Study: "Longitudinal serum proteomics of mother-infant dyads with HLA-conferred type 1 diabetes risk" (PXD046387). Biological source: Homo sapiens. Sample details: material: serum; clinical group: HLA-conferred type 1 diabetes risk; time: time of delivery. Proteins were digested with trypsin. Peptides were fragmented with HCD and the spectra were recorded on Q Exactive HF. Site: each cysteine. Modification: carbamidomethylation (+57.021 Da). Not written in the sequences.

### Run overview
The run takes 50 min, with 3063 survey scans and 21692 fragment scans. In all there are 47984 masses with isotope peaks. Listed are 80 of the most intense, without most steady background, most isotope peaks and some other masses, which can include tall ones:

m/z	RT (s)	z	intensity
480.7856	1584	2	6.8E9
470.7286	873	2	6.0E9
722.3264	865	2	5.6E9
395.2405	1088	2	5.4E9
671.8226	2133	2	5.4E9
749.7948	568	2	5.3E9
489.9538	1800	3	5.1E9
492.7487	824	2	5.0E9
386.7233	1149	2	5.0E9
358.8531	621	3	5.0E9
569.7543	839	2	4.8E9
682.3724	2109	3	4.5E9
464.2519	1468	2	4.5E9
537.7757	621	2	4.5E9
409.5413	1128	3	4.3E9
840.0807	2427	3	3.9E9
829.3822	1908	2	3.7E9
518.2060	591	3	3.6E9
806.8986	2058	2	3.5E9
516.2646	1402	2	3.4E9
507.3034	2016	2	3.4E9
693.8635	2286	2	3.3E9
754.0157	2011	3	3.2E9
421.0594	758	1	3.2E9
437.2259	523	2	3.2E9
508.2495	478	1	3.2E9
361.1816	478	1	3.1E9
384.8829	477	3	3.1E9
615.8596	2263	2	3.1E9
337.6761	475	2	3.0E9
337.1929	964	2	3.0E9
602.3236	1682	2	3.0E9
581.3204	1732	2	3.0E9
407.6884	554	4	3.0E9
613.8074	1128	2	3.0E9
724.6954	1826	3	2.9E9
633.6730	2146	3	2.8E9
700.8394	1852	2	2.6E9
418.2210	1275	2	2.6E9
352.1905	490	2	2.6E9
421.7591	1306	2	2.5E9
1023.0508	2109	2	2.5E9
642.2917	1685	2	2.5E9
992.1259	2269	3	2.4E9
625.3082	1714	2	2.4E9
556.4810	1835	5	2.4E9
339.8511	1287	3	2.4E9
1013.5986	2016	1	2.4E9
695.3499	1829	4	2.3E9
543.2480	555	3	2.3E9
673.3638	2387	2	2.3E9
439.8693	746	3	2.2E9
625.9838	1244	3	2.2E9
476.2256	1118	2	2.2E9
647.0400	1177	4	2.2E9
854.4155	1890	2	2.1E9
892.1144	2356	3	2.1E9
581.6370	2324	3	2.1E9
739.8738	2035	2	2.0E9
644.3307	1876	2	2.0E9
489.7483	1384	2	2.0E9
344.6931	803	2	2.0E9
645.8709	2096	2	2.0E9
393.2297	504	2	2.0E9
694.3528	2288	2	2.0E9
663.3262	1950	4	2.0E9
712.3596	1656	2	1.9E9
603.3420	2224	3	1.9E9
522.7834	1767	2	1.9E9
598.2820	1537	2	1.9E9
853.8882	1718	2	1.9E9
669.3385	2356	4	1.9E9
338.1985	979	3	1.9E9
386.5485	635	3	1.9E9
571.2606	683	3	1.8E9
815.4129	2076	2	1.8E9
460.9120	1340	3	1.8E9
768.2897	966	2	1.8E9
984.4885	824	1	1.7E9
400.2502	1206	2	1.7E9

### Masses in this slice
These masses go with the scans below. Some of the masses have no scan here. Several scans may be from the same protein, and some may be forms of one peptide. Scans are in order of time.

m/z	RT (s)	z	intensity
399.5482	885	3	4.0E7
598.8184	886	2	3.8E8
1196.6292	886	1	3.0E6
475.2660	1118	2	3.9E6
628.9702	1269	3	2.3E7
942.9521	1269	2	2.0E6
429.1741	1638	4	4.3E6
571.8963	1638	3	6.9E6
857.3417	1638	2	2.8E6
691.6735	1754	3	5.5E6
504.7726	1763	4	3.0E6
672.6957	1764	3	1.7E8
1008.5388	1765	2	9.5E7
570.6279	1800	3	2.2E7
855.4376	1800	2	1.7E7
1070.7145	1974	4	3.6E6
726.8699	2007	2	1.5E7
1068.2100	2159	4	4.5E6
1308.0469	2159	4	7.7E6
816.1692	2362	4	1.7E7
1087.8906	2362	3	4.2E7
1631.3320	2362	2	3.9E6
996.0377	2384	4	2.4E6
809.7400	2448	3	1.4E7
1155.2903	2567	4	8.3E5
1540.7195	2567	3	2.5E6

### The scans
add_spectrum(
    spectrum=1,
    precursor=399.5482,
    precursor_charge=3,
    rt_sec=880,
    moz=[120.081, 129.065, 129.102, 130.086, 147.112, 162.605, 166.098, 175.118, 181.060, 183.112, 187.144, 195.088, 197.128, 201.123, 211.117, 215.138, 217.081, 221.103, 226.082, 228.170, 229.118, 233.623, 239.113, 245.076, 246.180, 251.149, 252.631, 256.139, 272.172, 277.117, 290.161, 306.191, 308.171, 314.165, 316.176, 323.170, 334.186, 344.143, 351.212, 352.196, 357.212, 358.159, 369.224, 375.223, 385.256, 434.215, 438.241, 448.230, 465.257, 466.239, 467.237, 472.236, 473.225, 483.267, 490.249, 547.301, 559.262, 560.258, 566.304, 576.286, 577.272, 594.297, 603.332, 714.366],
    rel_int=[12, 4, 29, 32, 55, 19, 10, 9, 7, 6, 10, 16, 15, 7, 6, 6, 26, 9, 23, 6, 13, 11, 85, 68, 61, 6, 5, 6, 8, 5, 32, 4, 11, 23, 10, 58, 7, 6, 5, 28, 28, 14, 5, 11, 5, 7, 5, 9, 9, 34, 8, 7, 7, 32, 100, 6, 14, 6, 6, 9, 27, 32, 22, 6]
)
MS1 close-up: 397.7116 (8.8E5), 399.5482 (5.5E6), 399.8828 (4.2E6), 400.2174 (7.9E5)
Rank 1: HTLNQIDEVK (prob. 0.99)
Protein: Alpha-2-HS-glycoprotein (AHSG, P02765)
Fragment assignments: y4 490.25, b2 239.11, int. DE 245.08, y2 246.18, y1 147.11, b4 466.24, b5 594.30, y1-17 130.09, y1-18 129.10, b3 352.20, y3-18 357.21, b5-17 577.27, int. DE-28 217.08, y5 603.33, int. TL-18 197.13, int. IDE 358.16, int. ID 229.12, b4^2 233.62, y3 375.22, int. TL-28 187.14, b5-18 576.29, b2-18 221.10, b4-18 448.23, y4-18 472.24, int. ID-28 201.12, b3-18 334.19, y4-17 473.23, int. TL 215.14, a5 566.30, y6-17 714.37, int. DEV 344.14, y2-18 228.17, a2 211.12

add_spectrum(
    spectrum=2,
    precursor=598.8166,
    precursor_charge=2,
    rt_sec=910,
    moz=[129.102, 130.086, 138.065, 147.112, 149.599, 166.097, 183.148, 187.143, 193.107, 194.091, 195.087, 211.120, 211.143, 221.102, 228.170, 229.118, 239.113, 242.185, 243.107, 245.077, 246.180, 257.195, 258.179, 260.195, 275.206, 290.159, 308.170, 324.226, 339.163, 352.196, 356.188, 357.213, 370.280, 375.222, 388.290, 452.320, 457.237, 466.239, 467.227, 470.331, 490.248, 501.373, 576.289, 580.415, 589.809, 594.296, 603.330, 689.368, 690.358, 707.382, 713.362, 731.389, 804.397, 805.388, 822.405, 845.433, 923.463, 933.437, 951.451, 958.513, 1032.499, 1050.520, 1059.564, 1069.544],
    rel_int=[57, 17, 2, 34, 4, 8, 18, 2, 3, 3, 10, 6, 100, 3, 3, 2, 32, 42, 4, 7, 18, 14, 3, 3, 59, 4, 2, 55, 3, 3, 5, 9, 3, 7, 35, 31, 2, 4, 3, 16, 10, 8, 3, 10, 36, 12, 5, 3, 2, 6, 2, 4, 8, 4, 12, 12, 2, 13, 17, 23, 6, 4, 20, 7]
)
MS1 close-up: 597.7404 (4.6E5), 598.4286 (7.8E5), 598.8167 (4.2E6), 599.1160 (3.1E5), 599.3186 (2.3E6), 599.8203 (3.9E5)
Same neutral mass as scan 1, in a different charge state and at about the same time. Shared peaks include that scan's b3, b4, b5, y1, y2, y3, y4 and y5.
Rank 1: HTLNQIDEVK (prob. 0.99)
Protein: Alpha-2-HS-glycoprotein (AHSG, P02765)
Fragment assignments: y1-18 129.10, p-18^2 589.81, y1 147.11, b2 239.11, y8 958.51, y9 1059.56, y2 246.18, b8 951.45, y1-17 130.09, b8-18 933.44, b7 822.41, b5 594.30, y7 845.43, y4 490.25, y3-18 357.21, b7-18 804.40, y3 375.22, b6 707.38, b9-18 1032.50, a2 211.12, int. LNQ 356.19, y5 603.33, y6 731.39, b4 466.24, b7-17 805.39, b9 1050.52, b6-18 689.37, b5-18 576.29, b2-18 221.10, b8-18^2 467.23, y2-18 228.17, b3 352.20, b6-17 690.36, int. TLNQ 457.24

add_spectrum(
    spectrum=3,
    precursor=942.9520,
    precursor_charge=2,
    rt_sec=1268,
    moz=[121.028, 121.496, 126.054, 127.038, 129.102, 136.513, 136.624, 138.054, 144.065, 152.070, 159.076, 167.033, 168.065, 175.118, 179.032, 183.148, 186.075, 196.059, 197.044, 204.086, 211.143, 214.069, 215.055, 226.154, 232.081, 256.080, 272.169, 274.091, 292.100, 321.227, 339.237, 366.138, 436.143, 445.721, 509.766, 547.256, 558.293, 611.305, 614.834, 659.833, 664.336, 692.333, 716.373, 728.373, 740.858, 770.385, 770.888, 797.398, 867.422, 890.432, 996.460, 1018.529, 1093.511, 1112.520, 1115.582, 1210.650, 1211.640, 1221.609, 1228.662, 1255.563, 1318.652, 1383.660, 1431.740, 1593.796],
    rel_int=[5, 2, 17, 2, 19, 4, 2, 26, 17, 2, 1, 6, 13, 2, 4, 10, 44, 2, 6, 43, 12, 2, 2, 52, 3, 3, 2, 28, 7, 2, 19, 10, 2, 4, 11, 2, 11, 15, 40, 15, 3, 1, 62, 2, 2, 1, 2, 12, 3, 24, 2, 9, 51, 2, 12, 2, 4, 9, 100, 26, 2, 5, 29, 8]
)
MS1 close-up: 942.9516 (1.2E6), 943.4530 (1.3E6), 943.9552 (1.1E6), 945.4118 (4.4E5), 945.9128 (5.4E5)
Rank 1: IPKPEASFSPR with O-linked sugar of composition HexNAc1Hex1NeuAc1 (+656.228 Da); the site is not settled (prob. 0.90)
Protein: Inter-alpha-trypsin inhibitor heavy chain H4 (ITIH4, Q14624)
Fragment assignments: Y0 1228.66, Y1^2 716.37, int. PK 226.15, ox HexNAc-H2O 186.08, ox HexNAc 204.09, Y0^2 614.83, Y1 1431.74, ox NeuAc-H2O 274.09, ox HexNAc fragment 138.05, y8 890.43, b3 339.24, ox HexNAc fragment 144.07, ox HexNAc-2H2O 168.07, b2 211.14, y10 1115.58, y9^2 509.77, y10^2 558.29, ox HexHexNAc 366.14, a2 183.15, y9 1018.53, ox NeuAc 292.10, y8^2 445.72, y6 664.34, b3-18 321.23, y2 272.17, y1 175.12, int. AS 159.08

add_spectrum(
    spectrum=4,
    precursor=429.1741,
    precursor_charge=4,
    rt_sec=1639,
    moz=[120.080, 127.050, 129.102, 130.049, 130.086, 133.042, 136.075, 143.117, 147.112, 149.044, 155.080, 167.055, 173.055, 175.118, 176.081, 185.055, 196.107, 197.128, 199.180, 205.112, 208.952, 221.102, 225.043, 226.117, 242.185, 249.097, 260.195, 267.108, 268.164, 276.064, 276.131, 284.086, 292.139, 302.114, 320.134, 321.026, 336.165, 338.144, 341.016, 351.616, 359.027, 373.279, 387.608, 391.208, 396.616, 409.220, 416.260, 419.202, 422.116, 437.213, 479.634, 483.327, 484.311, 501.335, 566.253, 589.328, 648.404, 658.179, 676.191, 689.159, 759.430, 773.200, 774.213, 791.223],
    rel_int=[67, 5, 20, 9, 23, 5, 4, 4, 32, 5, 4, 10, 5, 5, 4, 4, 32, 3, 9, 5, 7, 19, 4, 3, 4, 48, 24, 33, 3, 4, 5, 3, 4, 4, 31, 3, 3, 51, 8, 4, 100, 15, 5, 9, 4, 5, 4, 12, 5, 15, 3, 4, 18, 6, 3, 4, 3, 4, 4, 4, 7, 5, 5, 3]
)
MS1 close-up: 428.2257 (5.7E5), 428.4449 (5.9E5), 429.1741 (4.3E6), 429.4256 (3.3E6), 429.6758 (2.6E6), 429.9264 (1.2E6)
Rank 1: EHAVEGDCDFQLLK with an iron(III) ion in place of three protons (+52.911 Da); the site is not settled (prob. 0.90)
Protein: Alpha-2-HS-glycoprotein (AHSG, P02765)
Fragment assignments: F immonium 120.08, b3 338.14, b2-18 249.10, b2 267.11, y1 147.11, b3-18 320.13, y2 260.20, y1-17 130.09, y1-18 129.10, y4-17 484.31, b4 437.21, y3 373.28, b4-18 419.20, y4 501.34, C(cam) immonium 133.04, int. FQ 276.13, int. GD 173.06, b7-18 773.20, a4 409.22, b6 676.19, y4-18 483.33, b6-18 658.18, y2-18 242.19, int. DC 276.06, y5 648.40

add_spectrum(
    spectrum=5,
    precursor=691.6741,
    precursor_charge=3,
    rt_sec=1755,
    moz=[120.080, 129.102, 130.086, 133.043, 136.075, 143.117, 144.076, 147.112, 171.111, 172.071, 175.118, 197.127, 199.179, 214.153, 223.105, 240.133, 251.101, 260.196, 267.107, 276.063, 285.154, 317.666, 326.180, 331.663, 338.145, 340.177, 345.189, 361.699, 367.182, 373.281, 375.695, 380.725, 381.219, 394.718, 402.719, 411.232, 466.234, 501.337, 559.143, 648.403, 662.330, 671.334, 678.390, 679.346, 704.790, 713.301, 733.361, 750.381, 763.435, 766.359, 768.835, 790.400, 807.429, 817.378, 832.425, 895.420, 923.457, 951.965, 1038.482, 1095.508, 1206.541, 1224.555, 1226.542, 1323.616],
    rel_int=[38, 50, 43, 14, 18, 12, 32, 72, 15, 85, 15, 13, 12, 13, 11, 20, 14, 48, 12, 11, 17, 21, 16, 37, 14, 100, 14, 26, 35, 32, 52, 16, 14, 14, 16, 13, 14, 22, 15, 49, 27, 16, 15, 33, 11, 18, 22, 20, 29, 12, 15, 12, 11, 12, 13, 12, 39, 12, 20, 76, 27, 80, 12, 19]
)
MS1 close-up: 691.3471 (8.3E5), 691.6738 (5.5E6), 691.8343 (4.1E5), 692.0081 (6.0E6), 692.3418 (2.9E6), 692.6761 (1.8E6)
Compared with scan 4, the neutral mass is about 359.33 Da heavier. Recurring here: scan 4's y1, y2, y3, y4 and y5.
Rank 1: [+43.0058]-QLKEHAVEGDCDFQLLK (prob. 0.85)
Protein: Alpha-2-HS-glycoprotein (AHSG, P02765)
Fragment assignments: b5^2 340.18, b1 172.07, y10 1224.56, y9 1095.51, y1 147.11, b6^2 375.70, y1-18 129.10, y5 648.40, y2 260.20, y1-17 130.09, y7 923.46, F immonium 120.08, b5-17^2 331.66, b6-17^2 367.18, b5 679.35, a1 144.08, y3 373.28, y6 763.44, y10-18 1206.54, b6-17 733.36, y4 501.34, b6 750.38, y8 1038.48, y11 1323.62, b12^2 713.30, b2 285.15, int. AV 171.11, int. EHA 338.15, int. KEHA 466.23, C(cam) immonium 133.04, b7-17 832.43, y13^2 766.36, int. EH 267.11, int. AV-28 143.12, int. DC 276.06, b12-17^2 704.79

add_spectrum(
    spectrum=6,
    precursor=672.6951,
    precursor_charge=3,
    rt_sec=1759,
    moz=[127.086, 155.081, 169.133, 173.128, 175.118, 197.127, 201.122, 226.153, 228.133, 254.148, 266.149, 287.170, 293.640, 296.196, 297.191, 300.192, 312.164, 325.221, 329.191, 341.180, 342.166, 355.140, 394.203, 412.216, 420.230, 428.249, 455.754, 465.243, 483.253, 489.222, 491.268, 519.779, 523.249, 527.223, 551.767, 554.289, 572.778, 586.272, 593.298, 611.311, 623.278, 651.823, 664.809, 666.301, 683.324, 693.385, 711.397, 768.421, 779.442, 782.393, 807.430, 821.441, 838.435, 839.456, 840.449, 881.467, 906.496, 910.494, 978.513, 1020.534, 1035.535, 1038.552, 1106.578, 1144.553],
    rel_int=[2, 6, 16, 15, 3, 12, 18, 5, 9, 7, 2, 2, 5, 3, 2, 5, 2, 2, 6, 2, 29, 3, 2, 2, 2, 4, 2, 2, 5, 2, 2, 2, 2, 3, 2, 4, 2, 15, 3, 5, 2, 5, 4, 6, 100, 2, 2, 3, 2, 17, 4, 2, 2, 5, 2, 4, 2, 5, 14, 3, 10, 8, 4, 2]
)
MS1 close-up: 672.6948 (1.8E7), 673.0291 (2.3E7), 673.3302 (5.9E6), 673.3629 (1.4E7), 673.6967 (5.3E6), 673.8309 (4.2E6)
Rank 1: TVVQPSVGAAAGPVVPPCPGR (prob. 0.99)
Protein: Alpha-2-HS-glycoprotein (AHSG, P02765)
Fragment assignments: y6 683.32, y6^2 342.17, b2 201.12, y7 782.39, int. PV-28 169.13, a2 173.13, y5 586.27, y9 978.51, int. PV 197.13, y10 1035.54, int. VQ 228.13, b12 1038.55, int. GPV 254.15, int. GP 155.08, y3 329.19, y6-17 666.30, b3 300.19, b9 839.46, y5^2 293.64, int. PSVGAA 483.25, b10 910.49, b4 428.25, y8 881.47, y11 1106.58, b12-18 1020.53, int. PVV 296.20, y1 175.12, b8 768.42, int. PPC 355.14, b7 711.40, int. VQPS 412.22, y4 489.22, b9-18 821.44, b7-18 693.39, int. GP-28 127.09, int. PSVG 341.18, y3-17 312.16

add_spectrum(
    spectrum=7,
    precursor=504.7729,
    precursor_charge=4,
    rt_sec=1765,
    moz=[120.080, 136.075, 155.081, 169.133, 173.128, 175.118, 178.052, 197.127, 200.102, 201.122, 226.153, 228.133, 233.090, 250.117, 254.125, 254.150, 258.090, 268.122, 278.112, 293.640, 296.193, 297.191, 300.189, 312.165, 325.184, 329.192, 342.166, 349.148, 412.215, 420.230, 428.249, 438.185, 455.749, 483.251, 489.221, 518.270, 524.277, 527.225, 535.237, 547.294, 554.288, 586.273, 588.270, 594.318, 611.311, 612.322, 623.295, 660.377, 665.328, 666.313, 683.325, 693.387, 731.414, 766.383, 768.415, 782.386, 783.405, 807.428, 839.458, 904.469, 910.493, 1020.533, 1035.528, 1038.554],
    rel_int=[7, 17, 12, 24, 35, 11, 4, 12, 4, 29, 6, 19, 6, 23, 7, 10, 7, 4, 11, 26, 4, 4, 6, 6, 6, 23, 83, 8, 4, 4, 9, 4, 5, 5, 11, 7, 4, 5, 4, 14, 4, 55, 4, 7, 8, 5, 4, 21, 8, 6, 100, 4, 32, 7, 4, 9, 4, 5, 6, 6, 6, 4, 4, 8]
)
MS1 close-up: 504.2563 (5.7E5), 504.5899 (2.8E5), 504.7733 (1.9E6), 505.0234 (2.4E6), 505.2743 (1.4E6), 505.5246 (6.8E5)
Same neutral mass as scan 6, in a different charge state and at about the same time. Shared peaks include scan 6's y3, y4, y5, y5^2, y6, y6^2, y7 and y10.
Rank 1: TVVQPSVGAAAGPVVPPCPGR (prob. 0.99)
Protein: Alpha-2-HS-glycoprotein (AHSG, P02765)
Fragment assignments: y6 683.33, y6^2 342.17, y5 586.27, a2 173.13, b2 201.12, y5^2 293.64, int. PV-28 169.13, y3 329.19, int. VQ 228.13, int. GP 155.08, int. PV 197.13, y4 489.22, y1 175.12, int. GPV 254.15, b4 428.25, y7 782.39, b12 1038.55, y10^2 518.27, int. PC 258.09, b6-18 594.32, b9 839.46, y3-17 312.17, b10 910.49, b3 300.19, int. VQP 325.18, int. PSVGAA 483.25, b8 768.42, int. PVV 296.19, b7-18 693.39, b12-18 1020.53, int. GAA 200.10, int. VQPS 412.22, y10 1035.53

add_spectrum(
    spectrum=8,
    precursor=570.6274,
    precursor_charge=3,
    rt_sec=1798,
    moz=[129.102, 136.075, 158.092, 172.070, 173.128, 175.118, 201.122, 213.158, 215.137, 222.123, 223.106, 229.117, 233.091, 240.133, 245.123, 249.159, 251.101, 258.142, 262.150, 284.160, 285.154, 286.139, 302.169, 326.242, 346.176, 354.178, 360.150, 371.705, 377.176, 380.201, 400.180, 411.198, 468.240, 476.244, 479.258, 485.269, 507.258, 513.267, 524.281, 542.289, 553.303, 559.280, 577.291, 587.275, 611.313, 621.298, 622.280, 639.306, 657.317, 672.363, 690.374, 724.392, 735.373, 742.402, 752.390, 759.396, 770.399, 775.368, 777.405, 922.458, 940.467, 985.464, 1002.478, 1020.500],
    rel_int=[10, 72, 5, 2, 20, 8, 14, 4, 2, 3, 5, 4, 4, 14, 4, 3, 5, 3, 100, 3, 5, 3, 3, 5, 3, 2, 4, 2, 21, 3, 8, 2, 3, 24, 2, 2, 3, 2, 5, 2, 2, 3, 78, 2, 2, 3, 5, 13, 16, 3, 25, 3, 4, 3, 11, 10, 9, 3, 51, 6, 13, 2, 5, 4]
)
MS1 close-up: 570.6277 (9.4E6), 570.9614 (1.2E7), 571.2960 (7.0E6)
Rank 1: EKNGIDIYSLTVDSR (prob. 0.99)
Protein: Inter-alpha-trypsin inhibitor heavy chain H4 (ITIH4, Q14624)
Fragment assignments: y2 262.15, y5 577.29, Y immonium 136.08, y7 777.41, y6 690.37, y4 476.24, y3 377.18, int. SL-28 173.13, b6 657.32, b2-18 240.13, int. SL 201.12, b6-18 639.31, y8 940.47, b7-18 752.39, y7-18 759.40, b7 770.40, int. NGID 400.18, y1 175.12, y8-18 922.46, int. NGI 285.15, b9-18 1002.48, int. YS-28 223.11, int. YS 251.10, b5-18 524.28, y1-17 158.09, y3-17 360.15, y2-17 245.12, int. ID 229.12, b9 1020.50, int. YS-18 233.09, int. SLT 302.17, y6-18 672.36, b2 258.14, int. SLT-18 284.16, y7-18^2 380.20, y5-18 559.28, a7 742.40, int. GID 286.14, int. NG 172.07, b5 542.29, b3-18 354.18, b4-18 411.20, int. LT 215.14

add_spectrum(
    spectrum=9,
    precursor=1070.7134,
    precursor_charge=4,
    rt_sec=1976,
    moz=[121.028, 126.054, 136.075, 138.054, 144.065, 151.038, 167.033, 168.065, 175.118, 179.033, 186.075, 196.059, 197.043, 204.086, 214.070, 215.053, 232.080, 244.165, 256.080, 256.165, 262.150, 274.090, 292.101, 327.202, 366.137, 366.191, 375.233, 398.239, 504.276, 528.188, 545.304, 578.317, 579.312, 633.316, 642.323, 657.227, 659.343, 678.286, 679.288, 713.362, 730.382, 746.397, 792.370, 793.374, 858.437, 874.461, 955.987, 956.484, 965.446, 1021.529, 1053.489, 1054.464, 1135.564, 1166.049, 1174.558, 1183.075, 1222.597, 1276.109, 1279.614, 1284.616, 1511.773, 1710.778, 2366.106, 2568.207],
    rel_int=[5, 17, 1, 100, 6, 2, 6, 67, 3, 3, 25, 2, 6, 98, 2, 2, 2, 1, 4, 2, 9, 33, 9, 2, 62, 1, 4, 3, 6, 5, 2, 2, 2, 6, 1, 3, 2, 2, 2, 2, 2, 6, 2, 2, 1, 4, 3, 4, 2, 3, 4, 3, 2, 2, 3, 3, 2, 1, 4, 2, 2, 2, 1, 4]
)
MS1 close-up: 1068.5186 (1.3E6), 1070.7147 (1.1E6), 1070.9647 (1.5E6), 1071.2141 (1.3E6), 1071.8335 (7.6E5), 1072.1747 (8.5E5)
Rank 1: AALAAFNAQNN[+1913.6770]GSNFQLEEISR as its M+1 isotope (prob. 0.90)
Protein: Alpha-2-HS-glycoprotein (AHSG, P02765)
Fragment assignments: ox HexNAc fragment 138.05, ox HexNAc 204.09, ox HexNAc-2H2O 168.07, ox HexHexNAc 366.14, ox NeuAc-H2O 274.09, ox HexNAc-H2O 186.08, ox NeuAc 292.10, y2 262.15, ox HexNAc fragment 144.07, y6 746.40, y4 504.28, y5 633.32, ox Hex2HexNAc 528.19, y7 874.46, y11 1279.61, y3 375.23, Y1 2568.21, y8 1021.53, y1 175.12, Y0^2 1183.08, ox HexHexNAcNeuAc 657.23, b5 398.24, y9 1135.56, Y1^2 1284.62, b8 730.38, b6 545.30, b4 327.20, b8-17 713.36, b7 659.34, y10 1222.60, b3 256.17, b9 858.44, b7-17 642.32

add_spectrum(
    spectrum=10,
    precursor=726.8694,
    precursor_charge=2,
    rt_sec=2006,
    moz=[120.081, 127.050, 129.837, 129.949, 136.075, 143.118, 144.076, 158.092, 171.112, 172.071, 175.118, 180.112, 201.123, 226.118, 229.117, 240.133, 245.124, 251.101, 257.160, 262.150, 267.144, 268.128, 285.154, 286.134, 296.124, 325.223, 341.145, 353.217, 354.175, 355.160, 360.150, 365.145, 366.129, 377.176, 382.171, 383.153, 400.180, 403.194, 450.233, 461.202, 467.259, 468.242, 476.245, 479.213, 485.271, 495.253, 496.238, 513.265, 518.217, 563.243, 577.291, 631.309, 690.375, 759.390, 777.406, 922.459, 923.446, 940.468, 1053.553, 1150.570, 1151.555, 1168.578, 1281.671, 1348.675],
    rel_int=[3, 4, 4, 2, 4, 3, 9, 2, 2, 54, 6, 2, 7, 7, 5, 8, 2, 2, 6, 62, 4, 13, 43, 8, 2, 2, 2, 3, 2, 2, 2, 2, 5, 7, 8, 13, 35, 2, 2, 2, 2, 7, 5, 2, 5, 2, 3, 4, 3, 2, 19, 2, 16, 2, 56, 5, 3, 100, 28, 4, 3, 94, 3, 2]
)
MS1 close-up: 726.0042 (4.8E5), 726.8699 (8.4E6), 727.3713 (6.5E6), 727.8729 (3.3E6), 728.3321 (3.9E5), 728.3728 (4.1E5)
Against scan 8, this peptide measures about 257.14 Da lighter. Recurring here: scan 8's y1, y2, y3, y4, y5, y6, y7 and y8. Shifted by that mass: scan 8's b5 to 285.15 (b3 here), b6 to 400.18 (b4 here), b7 to 513.27 (b5 here).
Rank 1: NGIDIYSLTVDSR (prob. 0.99)
Protein: Inter-alpha-trypsin inhibitor heavy chain H4 (ITIH4, Q14624)
Fragment assignments: y8 940.47, y10 1168.58, y2 262.15, y7 777.41, b2 172.07, b3 285.15, b4 400.18, y9 1053.55, y5 577.29, y6 690.38, b3-17 268.13, b4-17 383.15, a2 144.08, b4-18 382.17, y3 377.18, int. SL 201.12, a3 257.16, y1 175.12, y4 476.25, a5 485.27, int. ID 229.12, y8-18 922.46, y10-18 1150.57, b3-18 267.14, Y immonium 136.08, b5 513.27, b5-17 496.24, y10-17 1151.56, int. GI-28 143.12, y11 1281.67, y8-17 923.45, b5-18 495.25, int. GI 171.11, int. YS 251.10, y3-17 360.15, y2-17 245.12, y1-17 158.09, int. DIYS 479.21, y7-18 759.39

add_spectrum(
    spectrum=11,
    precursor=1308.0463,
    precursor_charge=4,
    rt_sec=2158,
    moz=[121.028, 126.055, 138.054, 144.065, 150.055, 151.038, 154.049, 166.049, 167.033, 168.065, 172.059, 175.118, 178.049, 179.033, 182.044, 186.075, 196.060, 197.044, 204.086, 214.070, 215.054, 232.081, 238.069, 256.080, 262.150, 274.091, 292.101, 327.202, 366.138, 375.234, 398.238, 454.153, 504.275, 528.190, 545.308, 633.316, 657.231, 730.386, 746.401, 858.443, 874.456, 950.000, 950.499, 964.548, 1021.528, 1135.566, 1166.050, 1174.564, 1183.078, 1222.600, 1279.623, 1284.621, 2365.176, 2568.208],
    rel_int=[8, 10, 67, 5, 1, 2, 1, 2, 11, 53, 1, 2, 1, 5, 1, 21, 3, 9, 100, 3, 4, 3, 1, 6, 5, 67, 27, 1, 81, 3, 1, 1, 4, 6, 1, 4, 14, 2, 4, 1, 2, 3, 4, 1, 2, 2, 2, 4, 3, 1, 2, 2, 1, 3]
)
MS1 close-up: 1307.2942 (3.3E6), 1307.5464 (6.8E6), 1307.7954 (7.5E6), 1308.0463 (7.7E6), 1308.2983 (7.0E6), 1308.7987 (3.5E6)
Rank 1: AALAAFNAQNNGSNFQLEEISR, glycosylated (about 2864 Da of glycan, composition uncertain) (prob. 0.90)
Protein: Alpha-2-HS-glycoprotein (AHSG, P02765)
Fragment assignments: ox HexNAc 204.09, ox HexHexNAc 366.14, ox HexNAc fragment 138.05, ox HexNAc-2H2O 168.07, ox HexNAc-H2O 186.08, ox Hex2HexNAc 528.19, y2 262.15, ox HexNAc fragment 144.07, y4 504.28, y6 746.40, y5 633.32, Y0^2 1183.08, y3 375.23, Y1 2568.21, y7 874.46, y11 1279.62, Y1^2 1284.62, y8 1021.53, y9 1135.57, y1 175.12, b8 730.39, b9 858.44, b4 327.20, b6 545.31, b5 398.24, y10 1222.60

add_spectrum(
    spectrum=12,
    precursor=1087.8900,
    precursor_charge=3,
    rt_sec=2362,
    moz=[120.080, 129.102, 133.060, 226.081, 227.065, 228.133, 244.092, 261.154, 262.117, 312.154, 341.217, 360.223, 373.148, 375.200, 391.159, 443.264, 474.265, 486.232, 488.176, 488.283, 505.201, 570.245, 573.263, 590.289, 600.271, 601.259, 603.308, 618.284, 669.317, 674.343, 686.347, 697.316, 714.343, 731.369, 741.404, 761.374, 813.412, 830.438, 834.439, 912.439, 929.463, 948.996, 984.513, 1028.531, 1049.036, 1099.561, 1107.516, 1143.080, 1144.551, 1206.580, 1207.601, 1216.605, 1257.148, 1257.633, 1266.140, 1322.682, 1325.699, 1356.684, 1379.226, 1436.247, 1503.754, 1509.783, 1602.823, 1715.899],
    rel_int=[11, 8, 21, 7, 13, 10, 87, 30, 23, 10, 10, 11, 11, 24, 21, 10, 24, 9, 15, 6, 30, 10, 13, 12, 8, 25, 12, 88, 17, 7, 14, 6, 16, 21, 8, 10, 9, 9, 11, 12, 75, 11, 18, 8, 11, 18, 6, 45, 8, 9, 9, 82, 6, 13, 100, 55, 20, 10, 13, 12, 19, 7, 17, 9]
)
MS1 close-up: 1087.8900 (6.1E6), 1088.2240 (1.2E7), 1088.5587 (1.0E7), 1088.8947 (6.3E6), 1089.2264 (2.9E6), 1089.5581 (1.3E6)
Rank 1: DQFNLIVFSTEATQWRPSLVPASAENVNK (prob. 0.99)
Protein: Inter-alpha-trypsin inhibitor heavy chain H4 (ITIH4, Q14624)
Fragment assignments: y23^2 1266.14, b5 618.28, b2 244.09, y22^2 1216.61, y9 929.46, y24^2 1322.68, y21^2 1143.08, b4 505.20, y2 261.15, b5-17 601.26, int. FNL 375.20, y4 474.27, int. FN 262.12, b3 391.16, b6 731.37, y13 1325.70, y18^2 984.51, y20^2 1099.56, b6-17 714.34, b4-17 488.18, b2-17 227.07, y23-17^2 1257.63, y25^2 1379.23, y9-17 912.44, a5 590.29, y5 603.31, y26^2 1436.25, b3-18 373.15, y19^2 1049.04, y17^2 949.00, y3 360.22, F immonium 120.08, y15^2 834.44, int. PASAEN 570.25, y7 761.37, int. NLI 341.22, int. NL 228.13, b7 830.44, b7-17 813.41, y22-18^2 1207.60, b5-18 600.27, y10 1028.53, y1-18 129.10, y14^2 741.40, b2-18 226.08, y6 674.34, y27^2 1509.78, int. FNLI 488.28

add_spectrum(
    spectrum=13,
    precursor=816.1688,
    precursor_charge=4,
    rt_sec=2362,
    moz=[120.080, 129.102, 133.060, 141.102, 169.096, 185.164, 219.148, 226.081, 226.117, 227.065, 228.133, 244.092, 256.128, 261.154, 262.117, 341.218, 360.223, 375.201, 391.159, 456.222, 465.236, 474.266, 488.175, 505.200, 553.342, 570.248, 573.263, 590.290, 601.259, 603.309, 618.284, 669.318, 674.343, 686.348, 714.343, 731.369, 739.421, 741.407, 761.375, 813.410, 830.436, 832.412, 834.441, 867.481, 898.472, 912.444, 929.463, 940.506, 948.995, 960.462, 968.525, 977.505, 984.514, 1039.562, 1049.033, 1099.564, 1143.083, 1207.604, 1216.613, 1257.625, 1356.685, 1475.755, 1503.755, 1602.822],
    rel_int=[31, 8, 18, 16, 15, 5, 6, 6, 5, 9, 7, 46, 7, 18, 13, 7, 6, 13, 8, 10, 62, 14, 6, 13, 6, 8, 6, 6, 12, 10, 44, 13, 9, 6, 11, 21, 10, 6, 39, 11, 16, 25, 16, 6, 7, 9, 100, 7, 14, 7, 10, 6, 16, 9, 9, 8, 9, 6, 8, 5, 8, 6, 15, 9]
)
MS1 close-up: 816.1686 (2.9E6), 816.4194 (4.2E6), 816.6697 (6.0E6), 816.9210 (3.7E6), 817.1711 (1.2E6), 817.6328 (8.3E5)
Same neutral mass as scan 12, in a different charge state and at about the same time. Shared peaks include scan 12's y14^2, y15^2, y17^2, y18^2, y19^2, y20^2, y21^2 and y22^2.
Rank 1: DQFNLIVFSTEATQWRPSLVPASAENVNK (prob. 0.99)
Protein: Inter-alpha-trypsin inhibitor heavy chain H4 (ITIH4, Q14624)
Fragment assignments: y9 929.46, y9^2 465.24, b2 244.09, b5 618.28, y7 761.38, F immonium 120.08, y8 832.41, b6 731.37, y2 261.15, y15^2 834.44, int. PA-28 141.10, y18^2 984.51, b7 830.44, int. PA 169.10, y17^2 949.00, y4 474.27, int. FN 262.12, int. FNL 375.20, b4 505.20, b5-17 601.26, b6-17 714.34, b7-17 813.41, y5 603.31, y6 674.34, b2-17 227.07, y21^2 1143.08, y9-17 912.44, y19^2 1049.03, int. PASAEN 570.25, y22^2 1216.61, y1-18 129.10, b3 391.16, y20^2 1099.56, int. NLI 341.22, y16^2 898.47, int. NL 228.13, b16-17^2 960.46, int. PAS 256.13, b8 977.51, a5 590.29, y14^2 741.41, y3 360.22, b4-17 488.18, y22-18^2 1207.60, b2-18 226.08, y23-17^2 1257.63

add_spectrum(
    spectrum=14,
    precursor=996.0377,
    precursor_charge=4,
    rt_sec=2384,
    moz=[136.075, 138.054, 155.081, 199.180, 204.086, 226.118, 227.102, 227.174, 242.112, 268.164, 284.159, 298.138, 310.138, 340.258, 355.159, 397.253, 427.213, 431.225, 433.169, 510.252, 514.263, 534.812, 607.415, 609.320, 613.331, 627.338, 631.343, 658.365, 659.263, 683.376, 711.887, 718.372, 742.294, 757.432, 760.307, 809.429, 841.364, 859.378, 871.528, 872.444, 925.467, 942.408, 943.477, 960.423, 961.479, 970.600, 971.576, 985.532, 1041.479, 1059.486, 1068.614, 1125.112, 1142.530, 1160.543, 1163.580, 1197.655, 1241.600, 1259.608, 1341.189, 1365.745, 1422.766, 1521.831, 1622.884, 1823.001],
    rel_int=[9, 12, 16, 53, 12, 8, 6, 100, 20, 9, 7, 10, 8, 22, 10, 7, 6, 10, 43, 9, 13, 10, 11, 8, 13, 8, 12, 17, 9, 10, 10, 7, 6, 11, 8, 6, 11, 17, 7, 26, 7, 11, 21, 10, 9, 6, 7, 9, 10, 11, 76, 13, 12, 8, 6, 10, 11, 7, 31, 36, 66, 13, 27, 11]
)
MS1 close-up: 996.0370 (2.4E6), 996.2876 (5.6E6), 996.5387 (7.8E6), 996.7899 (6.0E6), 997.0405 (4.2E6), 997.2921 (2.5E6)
Rank 1: LLLPGIYTVSATAPGYDPETVTVTVGPAEPTLVNFHLK (prob. 0.90)
Protein: Carboxypeptidase N catalytic chain (CPN1, P15169)
Fragment assignments: b2 227.17, y9 1068.61, y13 1422.77, a2 199.18, int. PGYD 433.17, y12 1365.75, y25^2 1341.19, y15 1622.88, b3 340.26, y5 658.37, int. PG 155.08, y14 1521.83, y21^2 1125.11, int. PGIYTV 631.34, b6 607.42, y6 757.43, y17 1823.00, y10 1197.66, y13^2 711.89, y12^2 683.38, int. PAE 298.14, int. PGIY 431.23, int. GPAE 355.16, y9^2 534.81, int. LPG 268.16, int. PGYDPE 659.26, Y immonium 136.08, int. PAEPTL 609.32, int. APG 226.12, y3 397.25, b8 871.53, int. PE 227.10, b9 970.60

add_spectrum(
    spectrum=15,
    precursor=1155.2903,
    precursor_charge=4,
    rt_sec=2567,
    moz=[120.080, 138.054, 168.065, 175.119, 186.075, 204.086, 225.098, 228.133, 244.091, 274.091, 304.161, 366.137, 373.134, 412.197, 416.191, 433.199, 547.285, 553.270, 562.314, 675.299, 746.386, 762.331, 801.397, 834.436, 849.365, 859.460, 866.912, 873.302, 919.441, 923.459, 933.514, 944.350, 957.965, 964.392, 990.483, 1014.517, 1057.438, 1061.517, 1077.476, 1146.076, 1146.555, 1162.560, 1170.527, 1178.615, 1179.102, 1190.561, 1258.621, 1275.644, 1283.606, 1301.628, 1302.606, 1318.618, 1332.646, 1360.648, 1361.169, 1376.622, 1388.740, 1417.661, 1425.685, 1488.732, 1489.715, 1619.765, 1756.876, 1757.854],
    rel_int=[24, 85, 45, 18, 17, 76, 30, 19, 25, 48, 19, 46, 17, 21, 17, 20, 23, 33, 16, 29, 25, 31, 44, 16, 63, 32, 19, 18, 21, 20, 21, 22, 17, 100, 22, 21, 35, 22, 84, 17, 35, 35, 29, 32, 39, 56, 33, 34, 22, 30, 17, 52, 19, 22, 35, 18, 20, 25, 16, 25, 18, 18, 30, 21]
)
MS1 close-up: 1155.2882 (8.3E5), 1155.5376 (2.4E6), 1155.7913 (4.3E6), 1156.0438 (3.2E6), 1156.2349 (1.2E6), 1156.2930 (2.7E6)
Rank 1: DGECPWQALLINEENEGFCGGTILSEFYILTAAHCLYQAK (prob. 0.90)
Protein: Coagulation factor X (F10, P00742)
Fragment assignments: b9 1057.44, y10 1162.56, y11 1275.64, y22^2 1258.62, y21^2 1178.62, b10 1170.53, F immonium 120.08, y9 1061.52, b8 944.35, y8 990.48, b11 1283.61, y24^2 1360.65, y7 919.44, y17^2 1014.52, int. PWQ 412.20, y12 1388.74, int. NEE 373.13, y16^2 957.97
Another precursor seems to contribute: SFAAGIQALGGTNINDAMLMAVQLLDSSNQEER, charge 3, m/z 1155.57; its peaks: y1 175.12, y2 304.16, b6 547.29, y5 675.30, b8 746.39, y6 762.33, y7 849.37, b9 859.46, y8 964.39, y9 1077.48, y10 1190.56, y11 1318.62, y13 1488.73, y14 1619.77

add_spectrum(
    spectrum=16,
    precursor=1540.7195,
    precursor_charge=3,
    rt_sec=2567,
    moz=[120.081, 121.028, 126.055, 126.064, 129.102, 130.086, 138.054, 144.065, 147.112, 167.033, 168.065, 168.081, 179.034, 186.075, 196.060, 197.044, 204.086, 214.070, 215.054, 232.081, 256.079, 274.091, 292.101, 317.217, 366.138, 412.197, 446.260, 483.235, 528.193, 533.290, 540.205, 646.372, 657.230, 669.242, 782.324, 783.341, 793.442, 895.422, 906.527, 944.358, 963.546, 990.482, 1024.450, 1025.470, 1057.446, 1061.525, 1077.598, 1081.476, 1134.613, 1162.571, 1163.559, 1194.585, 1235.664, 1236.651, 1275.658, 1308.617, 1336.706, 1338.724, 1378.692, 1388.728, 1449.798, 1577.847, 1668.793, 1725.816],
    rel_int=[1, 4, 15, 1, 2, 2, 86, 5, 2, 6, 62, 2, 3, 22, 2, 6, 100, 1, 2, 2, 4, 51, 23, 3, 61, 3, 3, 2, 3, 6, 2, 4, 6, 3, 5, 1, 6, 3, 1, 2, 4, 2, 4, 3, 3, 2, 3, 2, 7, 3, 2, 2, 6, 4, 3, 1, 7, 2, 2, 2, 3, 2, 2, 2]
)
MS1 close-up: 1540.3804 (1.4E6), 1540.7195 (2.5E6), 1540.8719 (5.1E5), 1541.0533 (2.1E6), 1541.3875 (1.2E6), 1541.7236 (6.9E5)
Rank 1: DGECPWQALLINEENEGFCGGTILSEFYILTAAHCLYQAK as its M+2 isotope (prob. 0.60)
Protein: Coagulation factor X (F10, P00742), if the peptide is right
Fragment assignments: y10 1162.57, y11 1275.66, b9 1057.45, b8 944.36, y1 147.11, y8 990.48, y9 1061.53, y1-18 129.10, y12 1388.73, y1-17 130.09, F immonium 120.08

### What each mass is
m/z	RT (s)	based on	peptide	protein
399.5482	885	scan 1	HTLNQIDEVK	AHSG
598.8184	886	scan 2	HTLNQIDEVK	AHSG
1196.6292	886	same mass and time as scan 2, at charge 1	HTLNQIDEVK	AHSG
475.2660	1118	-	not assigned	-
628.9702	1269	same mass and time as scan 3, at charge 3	IPKPEASFSPR plus O-linked sugar of composition HexNAc1Hex1NeuAc1 (+656.228 Da), site not determined	ITIH4
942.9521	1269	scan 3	IPKPEASFSPR, carrying O-linked sugar of composition HexNAc1Hex1NeuAc1 (+656.228 Da) at an undetermined site	ITIH4
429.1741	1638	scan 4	EHAVEGDCDFQLLK and an iron(III) ion in place of three protons (+52.911 Da), position not fixed by the fragments	AHSG
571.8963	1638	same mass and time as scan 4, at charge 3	EHAVEGDCDFQLLK and an iron(III) ion in place of three protons (+52.911 Da), position not fixed by the fragments	AHSG
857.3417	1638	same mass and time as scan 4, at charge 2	EHAVEGDCDFQLLK + an iron(III) ion in place of three protons (+52.911 Da) (site open)	AHSG
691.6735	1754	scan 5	[+43.0058]-QLKEHAVEGDCDFQLLK	AHSG
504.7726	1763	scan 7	TVVQPSVGAAAGPVVPPCPGR	AHSG
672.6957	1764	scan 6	TVVQPSVGAAAGPVVPPCPGR	AHSG
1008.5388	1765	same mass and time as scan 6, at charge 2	TVVQPSVGAAAGPVVPPCPGR	AHSG
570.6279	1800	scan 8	EKNGIDIYSLTVDSR	ITIH4
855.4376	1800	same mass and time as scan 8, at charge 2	EKNGIDIYSLTVDSR	ITIH4
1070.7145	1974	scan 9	AALAAFNAQNN[+1913.6770]GSNFQLEEISR as its M+1 isotope	AHSG
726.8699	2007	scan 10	NGIDIYSLTVDSR	ITIH4
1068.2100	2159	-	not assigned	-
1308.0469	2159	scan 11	AALAAFNAQNNGSNFQLEEISR with an N-glycan of about 2864 Da, composition not settled	AHSG
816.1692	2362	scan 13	DQFNLIVFSTEATQWRPSLVPASAENVNK	ITIH4
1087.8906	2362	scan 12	DQFNLIVFSTEATQWRPSLVPASAENVNK	ITIH4
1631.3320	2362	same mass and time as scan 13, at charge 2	DQFNLIVFSTEATQWRPSLVPASAENVNK	ITIH4
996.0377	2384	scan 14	LLLPGIYTVSATAPGYDPETVTVTVGPAEPTLVNFHLK	CPN1
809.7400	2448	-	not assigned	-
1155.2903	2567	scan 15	DGECPWQALLINEENEGFCGGTILSEFYILTAAHCLYQAK	F10
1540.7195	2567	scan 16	DGECPWQALLINEENEGFCGGTILSEFYILTAAHCLYQAK as its M+2 isotope (uncertain)	F10, if the peptide is right

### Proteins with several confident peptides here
- Scans 1, 2, 4, 5, 6, 7, 9 and 11: 5 peptides of Alpha-2-HS-glycoprotein (AHSG, P02765). These scans cover residues 58-67, 104-120, 166-187 and 341-361 of its 367 residues.
- Scans 3, 8, 10, 12 and 13: 4 peptides of Inter-alpha-trypsin inhibitor heavy chain H4 (ITIH4, Q14624). These scans cover residues 29-43, 308-336 and 634-644 of its 930 residues.